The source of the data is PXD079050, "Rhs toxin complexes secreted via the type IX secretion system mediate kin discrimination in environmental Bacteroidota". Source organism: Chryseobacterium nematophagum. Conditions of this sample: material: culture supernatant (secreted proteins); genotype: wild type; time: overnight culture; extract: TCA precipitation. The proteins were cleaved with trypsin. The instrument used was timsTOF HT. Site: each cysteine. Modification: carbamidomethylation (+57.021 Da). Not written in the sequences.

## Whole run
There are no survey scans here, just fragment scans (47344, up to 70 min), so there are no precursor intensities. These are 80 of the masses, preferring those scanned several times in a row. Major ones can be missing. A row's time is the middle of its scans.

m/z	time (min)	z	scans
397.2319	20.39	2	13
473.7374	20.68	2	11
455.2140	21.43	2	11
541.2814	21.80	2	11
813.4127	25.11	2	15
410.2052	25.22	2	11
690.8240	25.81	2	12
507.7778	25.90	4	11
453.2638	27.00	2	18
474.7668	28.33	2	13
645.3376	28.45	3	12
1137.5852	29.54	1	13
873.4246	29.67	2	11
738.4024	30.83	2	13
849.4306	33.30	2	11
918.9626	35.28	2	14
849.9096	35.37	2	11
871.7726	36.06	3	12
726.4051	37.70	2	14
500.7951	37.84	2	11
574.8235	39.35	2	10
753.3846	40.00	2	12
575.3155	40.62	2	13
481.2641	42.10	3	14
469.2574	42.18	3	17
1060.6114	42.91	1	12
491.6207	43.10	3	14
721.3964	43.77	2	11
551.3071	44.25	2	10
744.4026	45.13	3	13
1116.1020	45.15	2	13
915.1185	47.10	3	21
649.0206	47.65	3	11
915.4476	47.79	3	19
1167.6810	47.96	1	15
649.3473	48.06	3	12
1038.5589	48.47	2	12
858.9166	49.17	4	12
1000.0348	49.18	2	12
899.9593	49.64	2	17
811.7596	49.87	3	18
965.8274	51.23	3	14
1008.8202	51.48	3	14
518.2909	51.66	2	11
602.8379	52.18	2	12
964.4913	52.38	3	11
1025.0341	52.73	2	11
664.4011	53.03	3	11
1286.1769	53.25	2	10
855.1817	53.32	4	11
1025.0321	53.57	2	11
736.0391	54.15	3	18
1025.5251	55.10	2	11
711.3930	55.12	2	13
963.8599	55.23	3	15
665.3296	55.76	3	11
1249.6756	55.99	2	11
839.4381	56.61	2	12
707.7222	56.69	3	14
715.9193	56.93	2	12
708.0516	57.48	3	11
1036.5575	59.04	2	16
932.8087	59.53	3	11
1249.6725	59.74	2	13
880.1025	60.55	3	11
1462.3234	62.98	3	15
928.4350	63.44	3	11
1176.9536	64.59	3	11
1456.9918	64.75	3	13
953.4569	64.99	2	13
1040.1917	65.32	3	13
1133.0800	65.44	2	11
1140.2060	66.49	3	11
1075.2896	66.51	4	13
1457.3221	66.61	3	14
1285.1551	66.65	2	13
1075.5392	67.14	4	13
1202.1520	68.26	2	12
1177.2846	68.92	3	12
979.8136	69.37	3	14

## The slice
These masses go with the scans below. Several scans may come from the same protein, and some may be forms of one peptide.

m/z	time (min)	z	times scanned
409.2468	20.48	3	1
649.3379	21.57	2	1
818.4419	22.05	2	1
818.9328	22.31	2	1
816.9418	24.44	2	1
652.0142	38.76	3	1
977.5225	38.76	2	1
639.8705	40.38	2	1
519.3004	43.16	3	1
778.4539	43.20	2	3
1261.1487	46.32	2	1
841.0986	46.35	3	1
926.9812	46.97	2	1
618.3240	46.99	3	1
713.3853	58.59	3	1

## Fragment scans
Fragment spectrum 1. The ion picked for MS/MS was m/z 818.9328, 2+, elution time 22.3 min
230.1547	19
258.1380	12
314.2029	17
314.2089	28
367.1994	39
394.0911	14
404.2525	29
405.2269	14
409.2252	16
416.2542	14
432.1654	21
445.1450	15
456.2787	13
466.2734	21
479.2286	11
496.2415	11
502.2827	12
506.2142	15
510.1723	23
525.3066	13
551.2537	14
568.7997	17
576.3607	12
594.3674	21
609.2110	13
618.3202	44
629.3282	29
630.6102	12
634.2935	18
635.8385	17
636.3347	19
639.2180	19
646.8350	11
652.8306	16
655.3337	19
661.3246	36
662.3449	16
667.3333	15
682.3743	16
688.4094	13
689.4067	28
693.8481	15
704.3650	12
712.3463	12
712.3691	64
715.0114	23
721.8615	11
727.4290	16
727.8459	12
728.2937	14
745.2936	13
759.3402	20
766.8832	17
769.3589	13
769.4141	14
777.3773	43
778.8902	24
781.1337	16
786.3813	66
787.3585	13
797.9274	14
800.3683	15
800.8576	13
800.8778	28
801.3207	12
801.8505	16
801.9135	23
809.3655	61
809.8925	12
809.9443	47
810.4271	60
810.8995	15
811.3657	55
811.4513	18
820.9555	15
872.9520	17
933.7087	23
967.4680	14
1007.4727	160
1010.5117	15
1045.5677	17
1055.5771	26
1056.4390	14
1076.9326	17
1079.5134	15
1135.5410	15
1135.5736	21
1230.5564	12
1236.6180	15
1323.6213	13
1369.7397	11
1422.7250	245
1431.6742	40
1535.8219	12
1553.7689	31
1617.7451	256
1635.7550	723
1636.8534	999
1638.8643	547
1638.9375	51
Peak assignments: none made
Best candidate: none found

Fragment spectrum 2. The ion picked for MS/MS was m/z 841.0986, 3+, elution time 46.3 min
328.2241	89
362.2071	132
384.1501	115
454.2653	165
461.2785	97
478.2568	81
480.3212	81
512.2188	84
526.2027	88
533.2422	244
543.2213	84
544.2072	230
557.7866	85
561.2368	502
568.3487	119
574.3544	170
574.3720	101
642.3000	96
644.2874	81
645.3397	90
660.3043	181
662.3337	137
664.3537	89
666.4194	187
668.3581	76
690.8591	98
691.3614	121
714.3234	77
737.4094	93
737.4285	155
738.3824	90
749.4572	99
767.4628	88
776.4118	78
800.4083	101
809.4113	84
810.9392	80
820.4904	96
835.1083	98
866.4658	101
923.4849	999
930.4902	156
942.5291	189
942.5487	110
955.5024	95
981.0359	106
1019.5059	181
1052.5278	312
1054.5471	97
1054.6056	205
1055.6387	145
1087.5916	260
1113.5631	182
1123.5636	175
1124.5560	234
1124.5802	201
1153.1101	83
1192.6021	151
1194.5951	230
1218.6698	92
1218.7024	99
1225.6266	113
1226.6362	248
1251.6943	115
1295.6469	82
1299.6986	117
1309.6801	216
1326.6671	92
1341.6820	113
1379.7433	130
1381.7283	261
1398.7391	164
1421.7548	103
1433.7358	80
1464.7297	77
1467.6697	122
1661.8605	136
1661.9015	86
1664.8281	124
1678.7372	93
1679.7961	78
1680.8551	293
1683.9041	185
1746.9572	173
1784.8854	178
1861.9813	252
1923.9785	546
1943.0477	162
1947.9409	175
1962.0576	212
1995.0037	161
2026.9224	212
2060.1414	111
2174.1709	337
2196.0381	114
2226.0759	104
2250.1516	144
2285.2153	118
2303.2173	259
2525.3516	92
Peak assignments:
362.21: y3 +QSK
461.28: y4 +V
574.35: y5 +I
737.43: y6 +Y
866.47: y7 +E
923.48: y8 +G
1052.53: y9 +E
1123.56: y10 +A
1194.60: y11 +A
1295.65: y12 +T
1746.96: y16
1861.98: y17 +D
981.04: y18^2 +V
2060.14: y19 +V
2174.17: y20 +N
1087.59: y20^2
2303.22: y21 +E
561.24: b5
660.30: b6 +V
1113.56: b10
1226.64: b11 +L
664.35: b12^2 +T
1398.74: b13 +A
1784.89: b17
1947.94: b18 +Y
1943.05: y18-18
2285.22: y21-18
543.22: b5-18
544.21: b5-17
642.30: b6-18
1309.68: b12-18
1381.73: b13-17
690.86: b13-18^2
691.36: b13-17^2
533.24: a5
835.11: p-18^3
328.22: LLT internal
454.27: DKPL internal
Best candidate: SMENVVDKPLLTAAEGEYIVQSK - very high

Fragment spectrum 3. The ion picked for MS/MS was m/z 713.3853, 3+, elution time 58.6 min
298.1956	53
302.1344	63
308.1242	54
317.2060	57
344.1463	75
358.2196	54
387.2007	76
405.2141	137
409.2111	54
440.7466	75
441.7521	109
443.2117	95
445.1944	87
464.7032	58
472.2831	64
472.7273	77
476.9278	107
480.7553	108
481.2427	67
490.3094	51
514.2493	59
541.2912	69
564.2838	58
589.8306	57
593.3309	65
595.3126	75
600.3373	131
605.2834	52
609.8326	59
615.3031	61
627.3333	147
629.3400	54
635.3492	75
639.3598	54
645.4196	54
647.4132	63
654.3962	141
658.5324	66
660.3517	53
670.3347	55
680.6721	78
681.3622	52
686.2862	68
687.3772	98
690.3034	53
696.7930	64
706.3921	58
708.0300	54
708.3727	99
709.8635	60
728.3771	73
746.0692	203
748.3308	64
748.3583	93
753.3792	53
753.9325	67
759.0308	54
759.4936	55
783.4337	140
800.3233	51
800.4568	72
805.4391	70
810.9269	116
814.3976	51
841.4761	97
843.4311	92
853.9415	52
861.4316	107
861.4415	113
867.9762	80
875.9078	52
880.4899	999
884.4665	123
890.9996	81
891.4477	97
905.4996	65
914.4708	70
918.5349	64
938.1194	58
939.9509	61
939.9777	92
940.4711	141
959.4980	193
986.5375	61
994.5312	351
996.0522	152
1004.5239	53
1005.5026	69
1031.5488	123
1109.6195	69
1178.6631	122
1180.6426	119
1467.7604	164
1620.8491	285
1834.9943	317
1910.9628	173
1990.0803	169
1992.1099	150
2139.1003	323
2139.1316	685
Peak assignments:
654.40: y6
783.43: y7 +E
880.49: y8 +P
440.75: y8^2
994.53: y9 +N
1178.66: y11 +AL
589.83: y11^2
639.36: y12^2 +V
1620.85: y15 +DDL
810.93: y15^2
1834.99: y17 +TI
996.05: y19^2 +GV
405.21: b4
748.36: b7 +IDD
861.43: b8 +L
1031.55: b10 +VA
939.98: b18^2
387.20: b4-18
615.30: b6-18
843.43: b8-18
1467.76: b14-17
344.15: IDD internal
443.21: DDLV internal
445.19: TIDD internal
940.47: b18^2 iso1
Best candidate: FGVTIDDLVALNPELSHGLK - very high

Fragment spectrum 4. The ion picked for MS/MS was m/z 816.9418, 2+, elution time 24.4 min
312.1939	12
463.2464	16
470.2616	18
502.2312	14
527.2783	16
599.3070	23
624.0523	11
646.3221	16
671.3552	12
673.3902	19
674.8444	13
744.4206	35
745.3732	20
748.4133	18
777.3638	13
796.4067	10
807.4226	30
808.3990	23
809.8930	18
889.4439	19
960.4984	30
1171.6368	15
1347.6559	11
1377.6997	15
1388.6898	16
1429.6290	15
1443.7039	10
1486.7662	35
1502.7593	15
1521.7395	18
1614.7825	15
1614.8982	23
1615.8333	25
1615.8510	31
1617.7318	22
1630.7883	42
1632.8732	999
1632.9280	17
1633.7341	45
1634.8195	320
Peak assignments:
463.25: y4
673.39: y6 +PI
744.42: y7 +A
671.36: y13^2
889.44: b8
960.50: b9 +A
1486.77: b14
502.23: b5-18
Best candidate: KYGGNQQLAPITNTK - high

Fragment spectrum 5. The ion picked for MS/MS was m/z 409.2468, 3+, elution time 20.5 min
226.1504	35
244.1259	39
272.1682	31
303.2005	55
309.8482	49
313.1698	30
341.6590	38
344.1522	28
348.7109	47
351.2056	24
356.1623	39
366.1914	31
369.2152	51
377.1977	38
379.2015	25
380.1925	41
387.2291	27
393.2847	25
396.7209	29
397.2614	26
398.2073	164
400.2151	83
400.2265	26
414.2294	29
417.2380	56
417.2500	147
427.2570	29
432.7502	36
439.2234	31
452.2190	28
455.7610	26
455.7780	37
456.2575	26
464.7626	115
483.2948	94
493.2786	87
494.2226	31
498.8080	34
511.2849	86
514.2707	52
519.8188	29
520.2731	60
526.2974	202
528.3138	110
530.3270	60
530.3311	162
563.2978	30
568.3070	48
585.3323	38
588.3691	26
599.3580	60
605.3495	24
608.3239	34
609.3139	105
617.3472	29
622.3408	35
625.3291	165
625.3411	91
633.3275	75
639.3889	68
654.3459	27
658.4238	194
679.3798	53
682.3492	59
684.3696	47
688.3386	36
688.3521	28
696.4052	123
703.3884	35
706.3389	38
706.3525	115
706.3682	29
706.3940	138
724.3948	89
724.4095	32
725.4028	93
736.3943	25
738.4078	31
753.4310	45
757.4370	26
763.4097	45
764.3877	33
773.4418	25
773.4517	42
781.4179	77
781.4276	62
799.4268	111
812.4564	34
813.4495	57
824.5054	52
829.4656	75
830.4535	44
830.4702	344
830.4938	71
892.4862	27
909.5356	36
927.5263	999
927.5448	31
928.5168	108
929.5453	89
Peak assignments:
303.20: y3 +VGK
417.25: y4 +N
530.33: y5 +I
658.42: y6 +K
773.45: y7 +D
387.23: y7^2
830.47: y8 +G
927.53: y9 +P
309.85: y9^3
528.31: y10^2 +K
568.31: b6
696.41: b7 +K
348.71: b7^2
400.22: y4-17
812.46: y8-18
813.45: y8-17
455.76: y9-17^2
679.38: b7-17
511.28: PGDKI internal
625.33: PGDKIN internal
Best candidate: GLKPGDKINVGK - very high

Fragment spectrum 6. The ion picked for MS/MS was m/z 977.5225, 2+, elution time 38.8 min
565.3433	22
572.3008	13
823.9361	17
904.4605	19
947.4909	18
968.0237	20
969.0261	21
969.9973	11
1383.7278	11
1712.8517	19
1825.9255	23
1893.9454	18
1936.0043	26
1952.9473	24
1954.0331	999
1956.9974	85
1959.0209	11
Peak assignments:
1712.85: y15
1825.93: y16 +I
572.30: b5
904.46: b16^2
Best candidate: KINTDGNFEKEILAAYK - high

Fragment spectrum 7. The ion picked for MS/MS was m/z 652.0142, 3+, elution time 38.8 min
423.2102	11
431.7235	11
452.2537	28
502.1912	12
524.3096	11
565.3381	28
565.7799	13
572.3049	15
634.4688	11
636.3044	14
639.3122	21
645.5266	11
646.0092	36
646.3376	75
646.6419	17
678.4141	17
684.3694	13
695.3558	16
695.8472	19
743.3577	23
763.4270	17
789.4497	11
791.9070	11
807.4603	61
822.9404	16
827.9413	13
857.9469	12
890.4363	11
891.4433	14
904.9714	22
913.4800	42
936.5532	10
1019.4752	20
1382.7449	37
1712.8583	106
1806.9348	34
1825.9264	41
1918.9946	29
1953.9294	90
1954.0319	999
Same neutral mass as scan 6, at another charge and at about the same time. Recurring here: that scan's b5, y15 and y16.
Peak assignments:
452.25: y4
565.34: y5 +L
678.41: y6 +I
807.46: y7 +E
1382.74: y12
1712.86: y15 +NTD
1825.93: y16 +I
913.48: y16^2
572.30: b5
743.36: b7 +GN
890.44: b8 +F
1019.48: b9 +E
695.36: b12^2 +KEI
822.94: b15^2 +LAA
789.45: y7-18
904.97: y16-17^2
565.78: b10-17^2
646.01: p-18^3
646.34: p-17^3
1954.03: p
Best candidate: KINTDGNFEKEILAAYK - very high

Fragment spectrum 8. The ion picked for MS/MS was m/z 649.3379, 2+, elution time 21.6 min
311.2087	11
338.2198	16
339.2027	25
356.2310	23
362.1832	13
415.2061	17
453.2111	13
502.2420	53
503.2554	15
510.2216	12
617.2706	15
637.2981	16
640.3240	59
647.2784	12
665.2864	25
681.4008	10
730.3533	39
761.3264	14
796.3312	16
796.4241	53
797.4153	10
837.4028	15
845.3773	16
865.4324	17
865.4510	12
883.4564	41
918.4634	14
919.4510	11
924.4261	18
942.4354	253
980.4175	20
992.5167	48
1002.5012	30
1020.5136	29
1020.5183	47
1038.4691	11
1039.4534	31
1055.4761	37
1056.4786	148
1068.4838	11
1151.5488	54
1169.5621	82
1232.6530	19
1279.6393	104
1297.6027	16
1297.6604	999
Peak assignments:
415.21: y3 +HMK
502.24: y4 +S
617.27: y5 +D
730.35: y6 +L
845.38: y7 +D
942.44: y8 +P
1056.48: y9 +N
1169.56: y10 +L
356.23: b3 +KLN
681.40: b6 +PDL
796.42: b7 +D
883.46: b8 +S
1020.51: b9 +H
1151.55: b10 +M
924.43: y8-18
1038.47: y9-18
1039.45: y9-17
338.22: b3-18
339.20: b3-17
865.43: b8-18
1002.50: b9-18
992.52: a9
640.32: p-18^2
1297.66: p
453.21: LDSH internal
665.29: PDLDSH internal
Best candidate: KLNPDLDSHMK - very high

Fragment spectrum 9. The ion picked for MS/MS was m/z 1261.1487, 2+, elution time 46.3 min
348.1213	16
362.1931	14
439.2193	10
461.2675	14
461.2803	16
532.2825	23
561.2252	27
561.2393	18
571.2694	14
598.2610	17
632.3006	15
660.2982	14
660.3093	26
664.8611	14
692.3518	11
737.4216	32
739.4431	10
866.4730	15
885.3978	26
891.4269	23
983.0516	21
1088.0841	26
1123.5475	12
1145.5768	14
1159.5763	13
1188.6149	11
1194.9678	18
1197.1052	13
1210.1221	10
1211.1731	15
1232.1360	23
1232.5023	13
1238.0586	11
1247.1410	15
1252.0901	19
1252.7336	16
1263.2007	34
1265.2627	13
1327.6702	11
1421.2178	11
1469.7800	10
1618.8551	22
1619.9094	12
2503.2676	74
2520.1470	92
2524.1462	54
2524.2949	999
The same neutral mass as scan 2, in a different charge state and at about the same time. Recurring here: that scan's b5, b6, y4, y6, y7 and y10.
Peak assignments:
461.27: y4
737.42: y6 +YI
866.47: y7 +E
1123.55: y10 +AEG
1618.86: y15
348.12: b3 +SME
561.24: b5 +NV
660.30: b6 +V
1327.67: b12
1469.78: b14 +AA
885.40: b8-18
632.30: a6
Best candidate: SMENVVDKPLLTAAEGEYIVQSK - high

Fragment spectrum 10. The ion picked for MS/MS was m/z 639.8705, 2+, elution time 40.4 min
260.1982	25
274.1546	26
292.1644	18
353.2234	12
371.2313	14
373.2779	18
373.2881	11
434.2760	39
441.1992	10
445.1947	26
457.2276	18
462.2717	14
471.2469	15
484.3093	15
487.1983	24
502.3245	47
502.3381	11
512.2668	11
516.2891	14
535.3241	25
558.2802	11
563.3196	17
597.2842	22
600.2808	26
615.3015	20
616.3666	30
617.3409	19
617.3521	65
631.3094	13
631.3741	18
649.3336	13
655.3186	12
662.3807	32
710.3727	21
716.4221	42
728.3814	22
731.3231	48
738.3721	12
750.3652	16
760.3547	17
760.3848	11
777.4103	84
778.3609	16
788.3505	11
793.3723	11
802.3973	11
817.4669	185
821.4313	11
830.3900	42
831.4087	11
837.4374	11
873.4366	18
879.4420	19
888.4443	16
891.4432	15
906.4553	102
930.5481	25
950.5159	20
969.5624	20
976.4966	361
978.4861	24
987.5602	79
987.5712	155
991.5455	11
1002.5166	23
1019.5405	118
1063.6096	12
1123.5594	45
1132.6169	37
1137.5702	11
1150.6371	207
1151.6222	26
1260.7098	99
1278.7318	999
Peak assignments:
260.20: y2 +LK
373.28: y3 +L
502.32: y4 +E
617.35: y5 +D
716.42: y6 +V
817.47: y7 +T
930.55: y8 +I
987.57: y9 +G
1150.64: y10 +Y
292.16: b2 +KY
462.27: b4 +GI
563.32: b5 +T
662.38: b6 +V
777.41: b7 +D
906.46: b8 +E
1019.54: b9 +L
1132.62: b10 +L
484.31: y4-18
969.56: y9-18
274.15: b2-18
760.38: b7-17
888.44: b8-18
1002.52: b9-17
434.28: a4
535.32: a5
991.55: a9
1278.73: p
371.23: GITV internal
445.19: TVDE internal
457.23: VDEL internal
471.25: DELL internal
Best candidate: KYGITVDELLK - very high

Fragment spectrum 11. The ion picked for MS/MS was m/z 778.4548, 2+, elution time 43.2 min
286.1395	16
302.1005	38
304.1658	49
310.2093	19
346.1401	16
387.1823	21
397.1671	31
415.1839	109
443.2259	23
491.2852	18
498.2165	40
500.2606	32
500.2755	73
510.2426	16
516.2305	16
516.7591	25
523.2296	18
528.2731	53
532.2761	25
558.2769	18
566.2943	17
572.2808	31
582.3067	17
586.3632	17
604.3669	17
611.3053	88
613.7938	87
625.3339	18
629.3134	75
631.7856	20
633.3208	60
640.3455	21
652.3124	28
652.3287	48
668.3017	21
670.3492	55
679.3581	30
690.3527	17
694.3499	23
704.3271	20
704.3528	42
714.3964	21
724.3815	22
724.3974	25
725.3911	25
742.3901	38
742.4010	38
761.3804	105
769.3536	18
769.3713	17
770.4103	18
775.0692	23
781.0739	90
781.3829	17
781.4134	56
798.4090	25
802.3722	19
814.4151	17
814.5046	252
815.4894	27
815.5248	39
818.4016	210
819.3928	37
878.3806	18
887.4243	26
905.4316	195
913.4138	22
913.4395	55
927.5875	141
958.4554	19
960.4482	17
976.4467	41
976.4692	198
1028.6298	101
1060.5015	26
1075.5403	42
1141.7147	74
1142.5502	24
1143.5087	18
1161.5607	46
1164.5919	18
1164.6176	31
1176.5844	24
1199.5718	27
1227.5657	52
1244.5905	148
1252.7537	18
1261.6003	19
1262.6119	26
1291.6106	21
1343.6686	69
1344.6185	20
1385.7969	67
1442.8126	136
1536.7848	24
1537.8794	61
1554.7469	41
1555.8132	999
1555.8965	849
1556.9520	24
Peak assignments:
604.37: y5
814.50: y7 +PL
927.59: y8 +L
1028.63: y9 +T
1141.71: y10 +I
1385.80: y12 +DE
1442.81: y13 +G
286.14: b3 +IGD
415.18: b4 +E
528.27: b5 +I
629.31: b6 +T
742.40: b7 +L
586.36: y5-18
1252.75: y11-18
397.17: b4-18
611.31: b6-18
724.38: b7-18
500.28: a5
1555.90: p
Best candidate: IGDEITLPLESIKK - very high

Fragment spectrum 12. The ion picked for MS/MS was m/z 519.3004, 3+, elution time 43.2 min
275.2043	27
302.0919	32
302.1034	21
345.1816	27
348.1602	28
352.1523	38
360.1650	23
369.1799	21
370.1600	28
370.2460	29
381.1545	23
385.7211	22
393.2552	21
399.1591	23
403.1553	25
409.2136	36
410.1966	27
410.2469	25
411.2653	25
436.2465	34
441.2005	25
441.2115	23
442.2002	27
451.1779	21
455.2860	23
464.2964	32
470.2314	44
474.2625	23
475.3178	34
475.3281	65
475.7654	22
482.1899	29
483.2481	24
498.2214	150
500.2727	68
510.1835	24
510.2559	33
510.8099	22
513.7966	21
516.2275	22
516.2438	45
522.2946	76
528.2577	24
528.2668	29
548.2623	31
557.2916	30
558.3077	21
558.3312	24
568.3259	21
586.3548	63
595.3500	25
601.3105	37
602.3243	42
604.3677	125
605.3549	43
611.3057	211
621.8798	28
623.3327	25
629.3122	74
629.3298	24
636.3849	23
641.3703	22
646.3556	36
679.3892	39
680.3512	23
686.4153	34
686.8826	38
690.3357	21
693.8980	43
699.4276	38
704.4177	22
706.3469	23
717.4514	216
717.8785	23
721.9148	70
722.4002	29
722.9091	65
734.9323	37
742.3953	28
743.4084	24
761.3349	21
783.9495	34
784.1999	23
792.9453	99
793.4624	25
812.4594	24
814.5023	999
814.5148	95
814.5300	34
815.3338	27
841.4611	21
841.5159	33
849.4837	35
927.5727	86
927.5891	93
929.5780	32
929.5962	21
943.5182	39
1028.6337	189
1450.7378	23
The same neutral mass as scan 11, at another charge and at about the same time. The peaks in common include scan 11's b5, b6, b7, y5, y7, y8 and y9.
Peak assignments:
275.20: y2 +KK
475.33: y4 +SI
604.37: y5 +E
717.45: y6 +L
814.50: y7 +P
927.59: y8 +L
464.30: y8^2
1028.63: y9 +T
721.91: y13^2
528.27: b5
629.31: b6 +T
742.40: b7 +L
586.35: y5-18
455.29: y8-18^2
510.26: b5-18
611.31: b6-18
500.27: a5
Best candidate: IGDEITLPLESIKK - very high

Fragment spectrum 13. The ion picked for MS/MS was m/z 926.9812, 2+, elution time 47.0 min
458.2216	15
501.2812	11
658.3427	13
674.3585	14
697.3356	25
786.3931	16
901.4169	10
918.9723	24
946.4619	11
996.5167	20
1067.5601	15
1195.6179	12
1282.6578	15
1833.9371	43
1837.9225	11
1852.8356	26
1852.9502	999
Peak assignments:
697.34: y5
996.52: y8 +SLV
1067.56: y9 +A
1195.62: y10 +Q
1282.66: y11 +S
458.22: b4
658.34: b6 +LS
786.39: b7 +Q
1852.95: p
Best candidate: KVDDLSQASLVYLMDR - high

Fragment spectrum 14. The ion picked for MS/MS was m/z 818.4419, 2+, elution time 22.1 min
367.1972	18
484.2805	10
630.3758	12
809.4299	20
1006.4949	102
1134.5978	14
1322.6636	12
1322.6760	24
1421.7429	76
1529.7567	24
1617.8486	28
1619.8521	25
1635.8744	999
Peak assignments:
367.20: y3 +YGK
1006.49: y9
1134.60: y10 +K
1322.68: y12 +ST
1421.74: y13 +V
630.38: b6
484.28: b5-18
809.43: p-18^2
1635.87: p
Best candidate: TIVSTKPVNNSQYGK - high

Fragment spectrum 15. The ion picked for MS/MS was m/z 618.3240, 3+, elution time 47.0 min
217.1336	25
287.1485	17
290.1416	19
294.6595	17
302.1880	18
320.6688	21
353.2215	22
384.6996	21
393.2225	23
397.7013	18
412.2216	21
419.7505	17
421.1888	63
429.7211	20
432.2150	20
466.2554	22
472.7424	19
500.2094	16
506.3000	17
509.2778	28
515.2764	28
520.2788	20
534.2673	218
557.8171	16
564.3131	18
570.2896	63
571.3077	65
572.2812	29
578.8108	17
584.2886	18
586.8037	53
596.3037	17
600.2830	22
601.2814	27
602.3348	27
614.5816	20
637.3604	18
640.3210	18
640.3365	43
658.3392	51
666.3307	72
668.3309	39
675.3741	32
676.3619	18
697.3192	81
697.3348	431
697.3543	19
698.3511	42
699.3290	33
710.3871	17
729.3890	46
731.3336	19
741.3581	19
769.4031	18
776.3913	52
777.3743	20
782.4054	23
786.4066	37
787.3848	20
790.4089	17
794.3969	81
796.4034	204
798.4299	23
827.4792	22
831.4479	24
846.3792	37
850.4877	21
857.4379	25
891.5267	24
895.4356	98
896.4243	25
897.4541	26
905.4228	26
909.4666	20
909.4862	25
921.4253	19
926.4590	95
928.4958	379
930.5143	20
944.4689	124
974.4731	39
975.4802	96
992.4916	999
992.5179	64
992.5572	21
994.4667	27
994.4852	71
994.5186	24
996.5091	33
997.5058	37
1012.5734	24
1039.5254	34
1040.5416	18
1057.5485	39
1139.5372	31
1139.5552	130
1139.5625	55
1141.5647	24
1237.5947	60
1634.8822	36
Same neutral mass as scan 13, in a different charge state and at about the same time. Recurring here: scan 13's b6, b7, y5 and y8.
Peak assignments:
290.14: y2 +DR
421.19: y3 +M
534.27: y4 +L
697.33: y5 +Y
796.40: y6 +V
909.49: y7 +L
996.51: y8 +S
571.31: b5
658.34: b6 +S
786.41: b7 +Q
857.44: b8 +A
944.47: b9 +S
472.74: b9^2
1057.55: b10 +L
578.81: b11^2 +V
782.41: b14^2 +YLM
640.34: b6-18
320.67: b6-18^2
384.70: b7-18^2
926.46: b9-18
1039.53: b10-18
1040.54: b10-17
520.28: b10-18^2
570.29: b11-17^2
997.51: y8 iso1
Best candidate: KVDDLSQASLVYLMDR - very high

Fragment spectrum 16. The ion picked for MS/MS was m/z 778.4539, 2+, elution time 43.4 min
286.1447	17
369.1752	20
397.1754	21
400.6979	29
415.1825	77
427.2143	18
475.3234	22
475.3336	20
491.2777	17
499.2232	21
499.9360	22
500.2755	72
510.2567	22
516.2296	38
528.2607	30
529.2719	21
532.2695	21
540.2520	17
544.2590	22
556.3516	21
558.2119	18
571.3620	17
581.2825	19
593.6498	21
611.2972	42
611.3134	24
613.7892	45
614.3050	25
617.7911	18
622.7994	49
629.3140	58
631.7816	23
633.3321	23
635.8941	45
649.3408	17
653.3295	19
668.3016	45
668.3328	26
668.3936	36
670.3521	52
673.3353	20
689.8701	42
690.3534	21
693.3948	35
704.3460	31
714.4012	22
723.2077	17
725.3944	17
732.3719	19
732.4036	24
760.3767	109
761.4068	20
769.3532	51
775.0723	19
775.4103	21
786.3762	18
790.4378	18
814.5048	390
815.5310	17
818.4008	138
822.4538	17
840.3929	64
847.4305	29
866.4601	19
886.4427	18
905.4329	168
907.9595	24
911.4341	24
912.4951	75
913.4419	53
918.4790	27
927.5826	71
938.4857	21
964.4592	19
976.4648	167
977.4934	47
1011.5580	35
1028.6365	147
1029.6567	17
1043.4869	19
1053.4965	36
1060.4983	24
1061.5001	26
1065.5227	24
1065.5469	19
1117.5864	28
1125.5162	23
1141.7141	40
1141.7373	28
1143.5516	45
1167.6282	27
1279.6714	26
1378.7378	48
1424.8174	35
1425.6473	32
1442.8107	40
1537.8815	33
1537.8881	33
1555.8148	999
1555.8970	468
The same precursor as scan 11 and at about the same time. Shared peaks include that scan's b4, b5, b6, y7, y8, y9, y10 and y13.
Peak assignments:
475.32: y4
814.50: y7 +PLE
927.58: y8 +L
1028.64: y9 +T
1141.71: y10 +I
571.36: y10^2
693.39: y12^2 +DE
1442.81: y13 +G
286.14: b3 +IGD
415.18: b4 +E
528.26: b5 +I
629.31: b6 +T
1424.82: y13-18
397.18: b4-18
510.26: b5-18
611.30: b6-18
1555.90: p
668.39: PLESIK internal
Best candidate: IGDEITLPLESIKK - very high

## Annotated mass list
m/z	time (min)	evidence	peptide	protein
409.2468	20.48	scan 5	GLKPGDKINVGK	LysM peptidoglycan-binding domain-containing protein (A0A3M7LFW1)
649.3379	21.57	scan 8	KLNPDLDSHMK	LysM peptidoglycan-binding domain-containing protein (A0A3M7LFW1)
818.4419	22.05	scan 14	TIVSTKPVNNSQYGK	LysM peptidoglycan-binding domain-containing protein (A0A3M7LFW1)
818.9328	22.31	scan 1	unknown	-
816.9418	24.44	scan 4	KYGGNQQLAPITNTK	LysM peptidoglycan-binding domain-containing protein (A0A3M7LFW1)
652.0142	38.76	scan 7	KINTDGNFEKEILAAYK	LysM peptidoglycan-binding domain-containing protein (A0A3M7LFW1)
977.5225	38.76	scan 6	KINTDGNFEKEILAAYK	LysM peptidoglycan-binding domain-containing protein (A0A3M7LFW1)
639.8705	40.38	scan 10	KYGITVDELLK	LysM peptidoglycan-binding domain-containing protein (A0A3M7LFW1)
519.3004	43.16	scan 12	IGDEITLPLESIKK	LysM peptidoglycan-binding domain-containing protein (A0A3M7LFW1)
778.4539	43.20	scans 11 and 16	IGDEITLPLESIKK	LysM peptidoglycan-binding domain-containing protein (A0A3M7LFW1)
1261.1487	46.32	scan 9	SMENVVDKPLLTAAEGEYIVQSK	LysM peptidoglycan-binding domain-containing protein (A0A3M7LFW1)
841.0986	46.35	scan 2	SMENVVDKPLLTAAEGEYIVQSK	LysM peptidoglycan-binding domain-containing protein (A0A3M7LFW1)
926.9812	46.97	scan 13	KVDDLSQASLVYLMDR	LysM peptidoglycan-binding domain-containing protein (A0A3M7LFW1)
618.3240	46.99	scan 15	KVDDLSQASLVYLMDR	LysM peptidoglycan-binding domain-containing protein (A0A3M7LFW1)
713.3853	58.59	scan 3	FGVTIDDLVALNPELSHGLK	LysM peptidoglycan-binding domain-containing protein (A0A3M7LFW1)

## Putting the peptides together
- Scans 2, 3, 4, 5, 6, 7, 8, 9, 10, 11, 12, 13, 14, 15 and 16: 10 peptides of LysM peptidoglycan-binding domain-containing protein (D1632_03620, A0A3M7LFW1). These scans cover residues 25-35, 64-78, 103-164, 192-203, 261-280 and 531-563 of its 632 residues.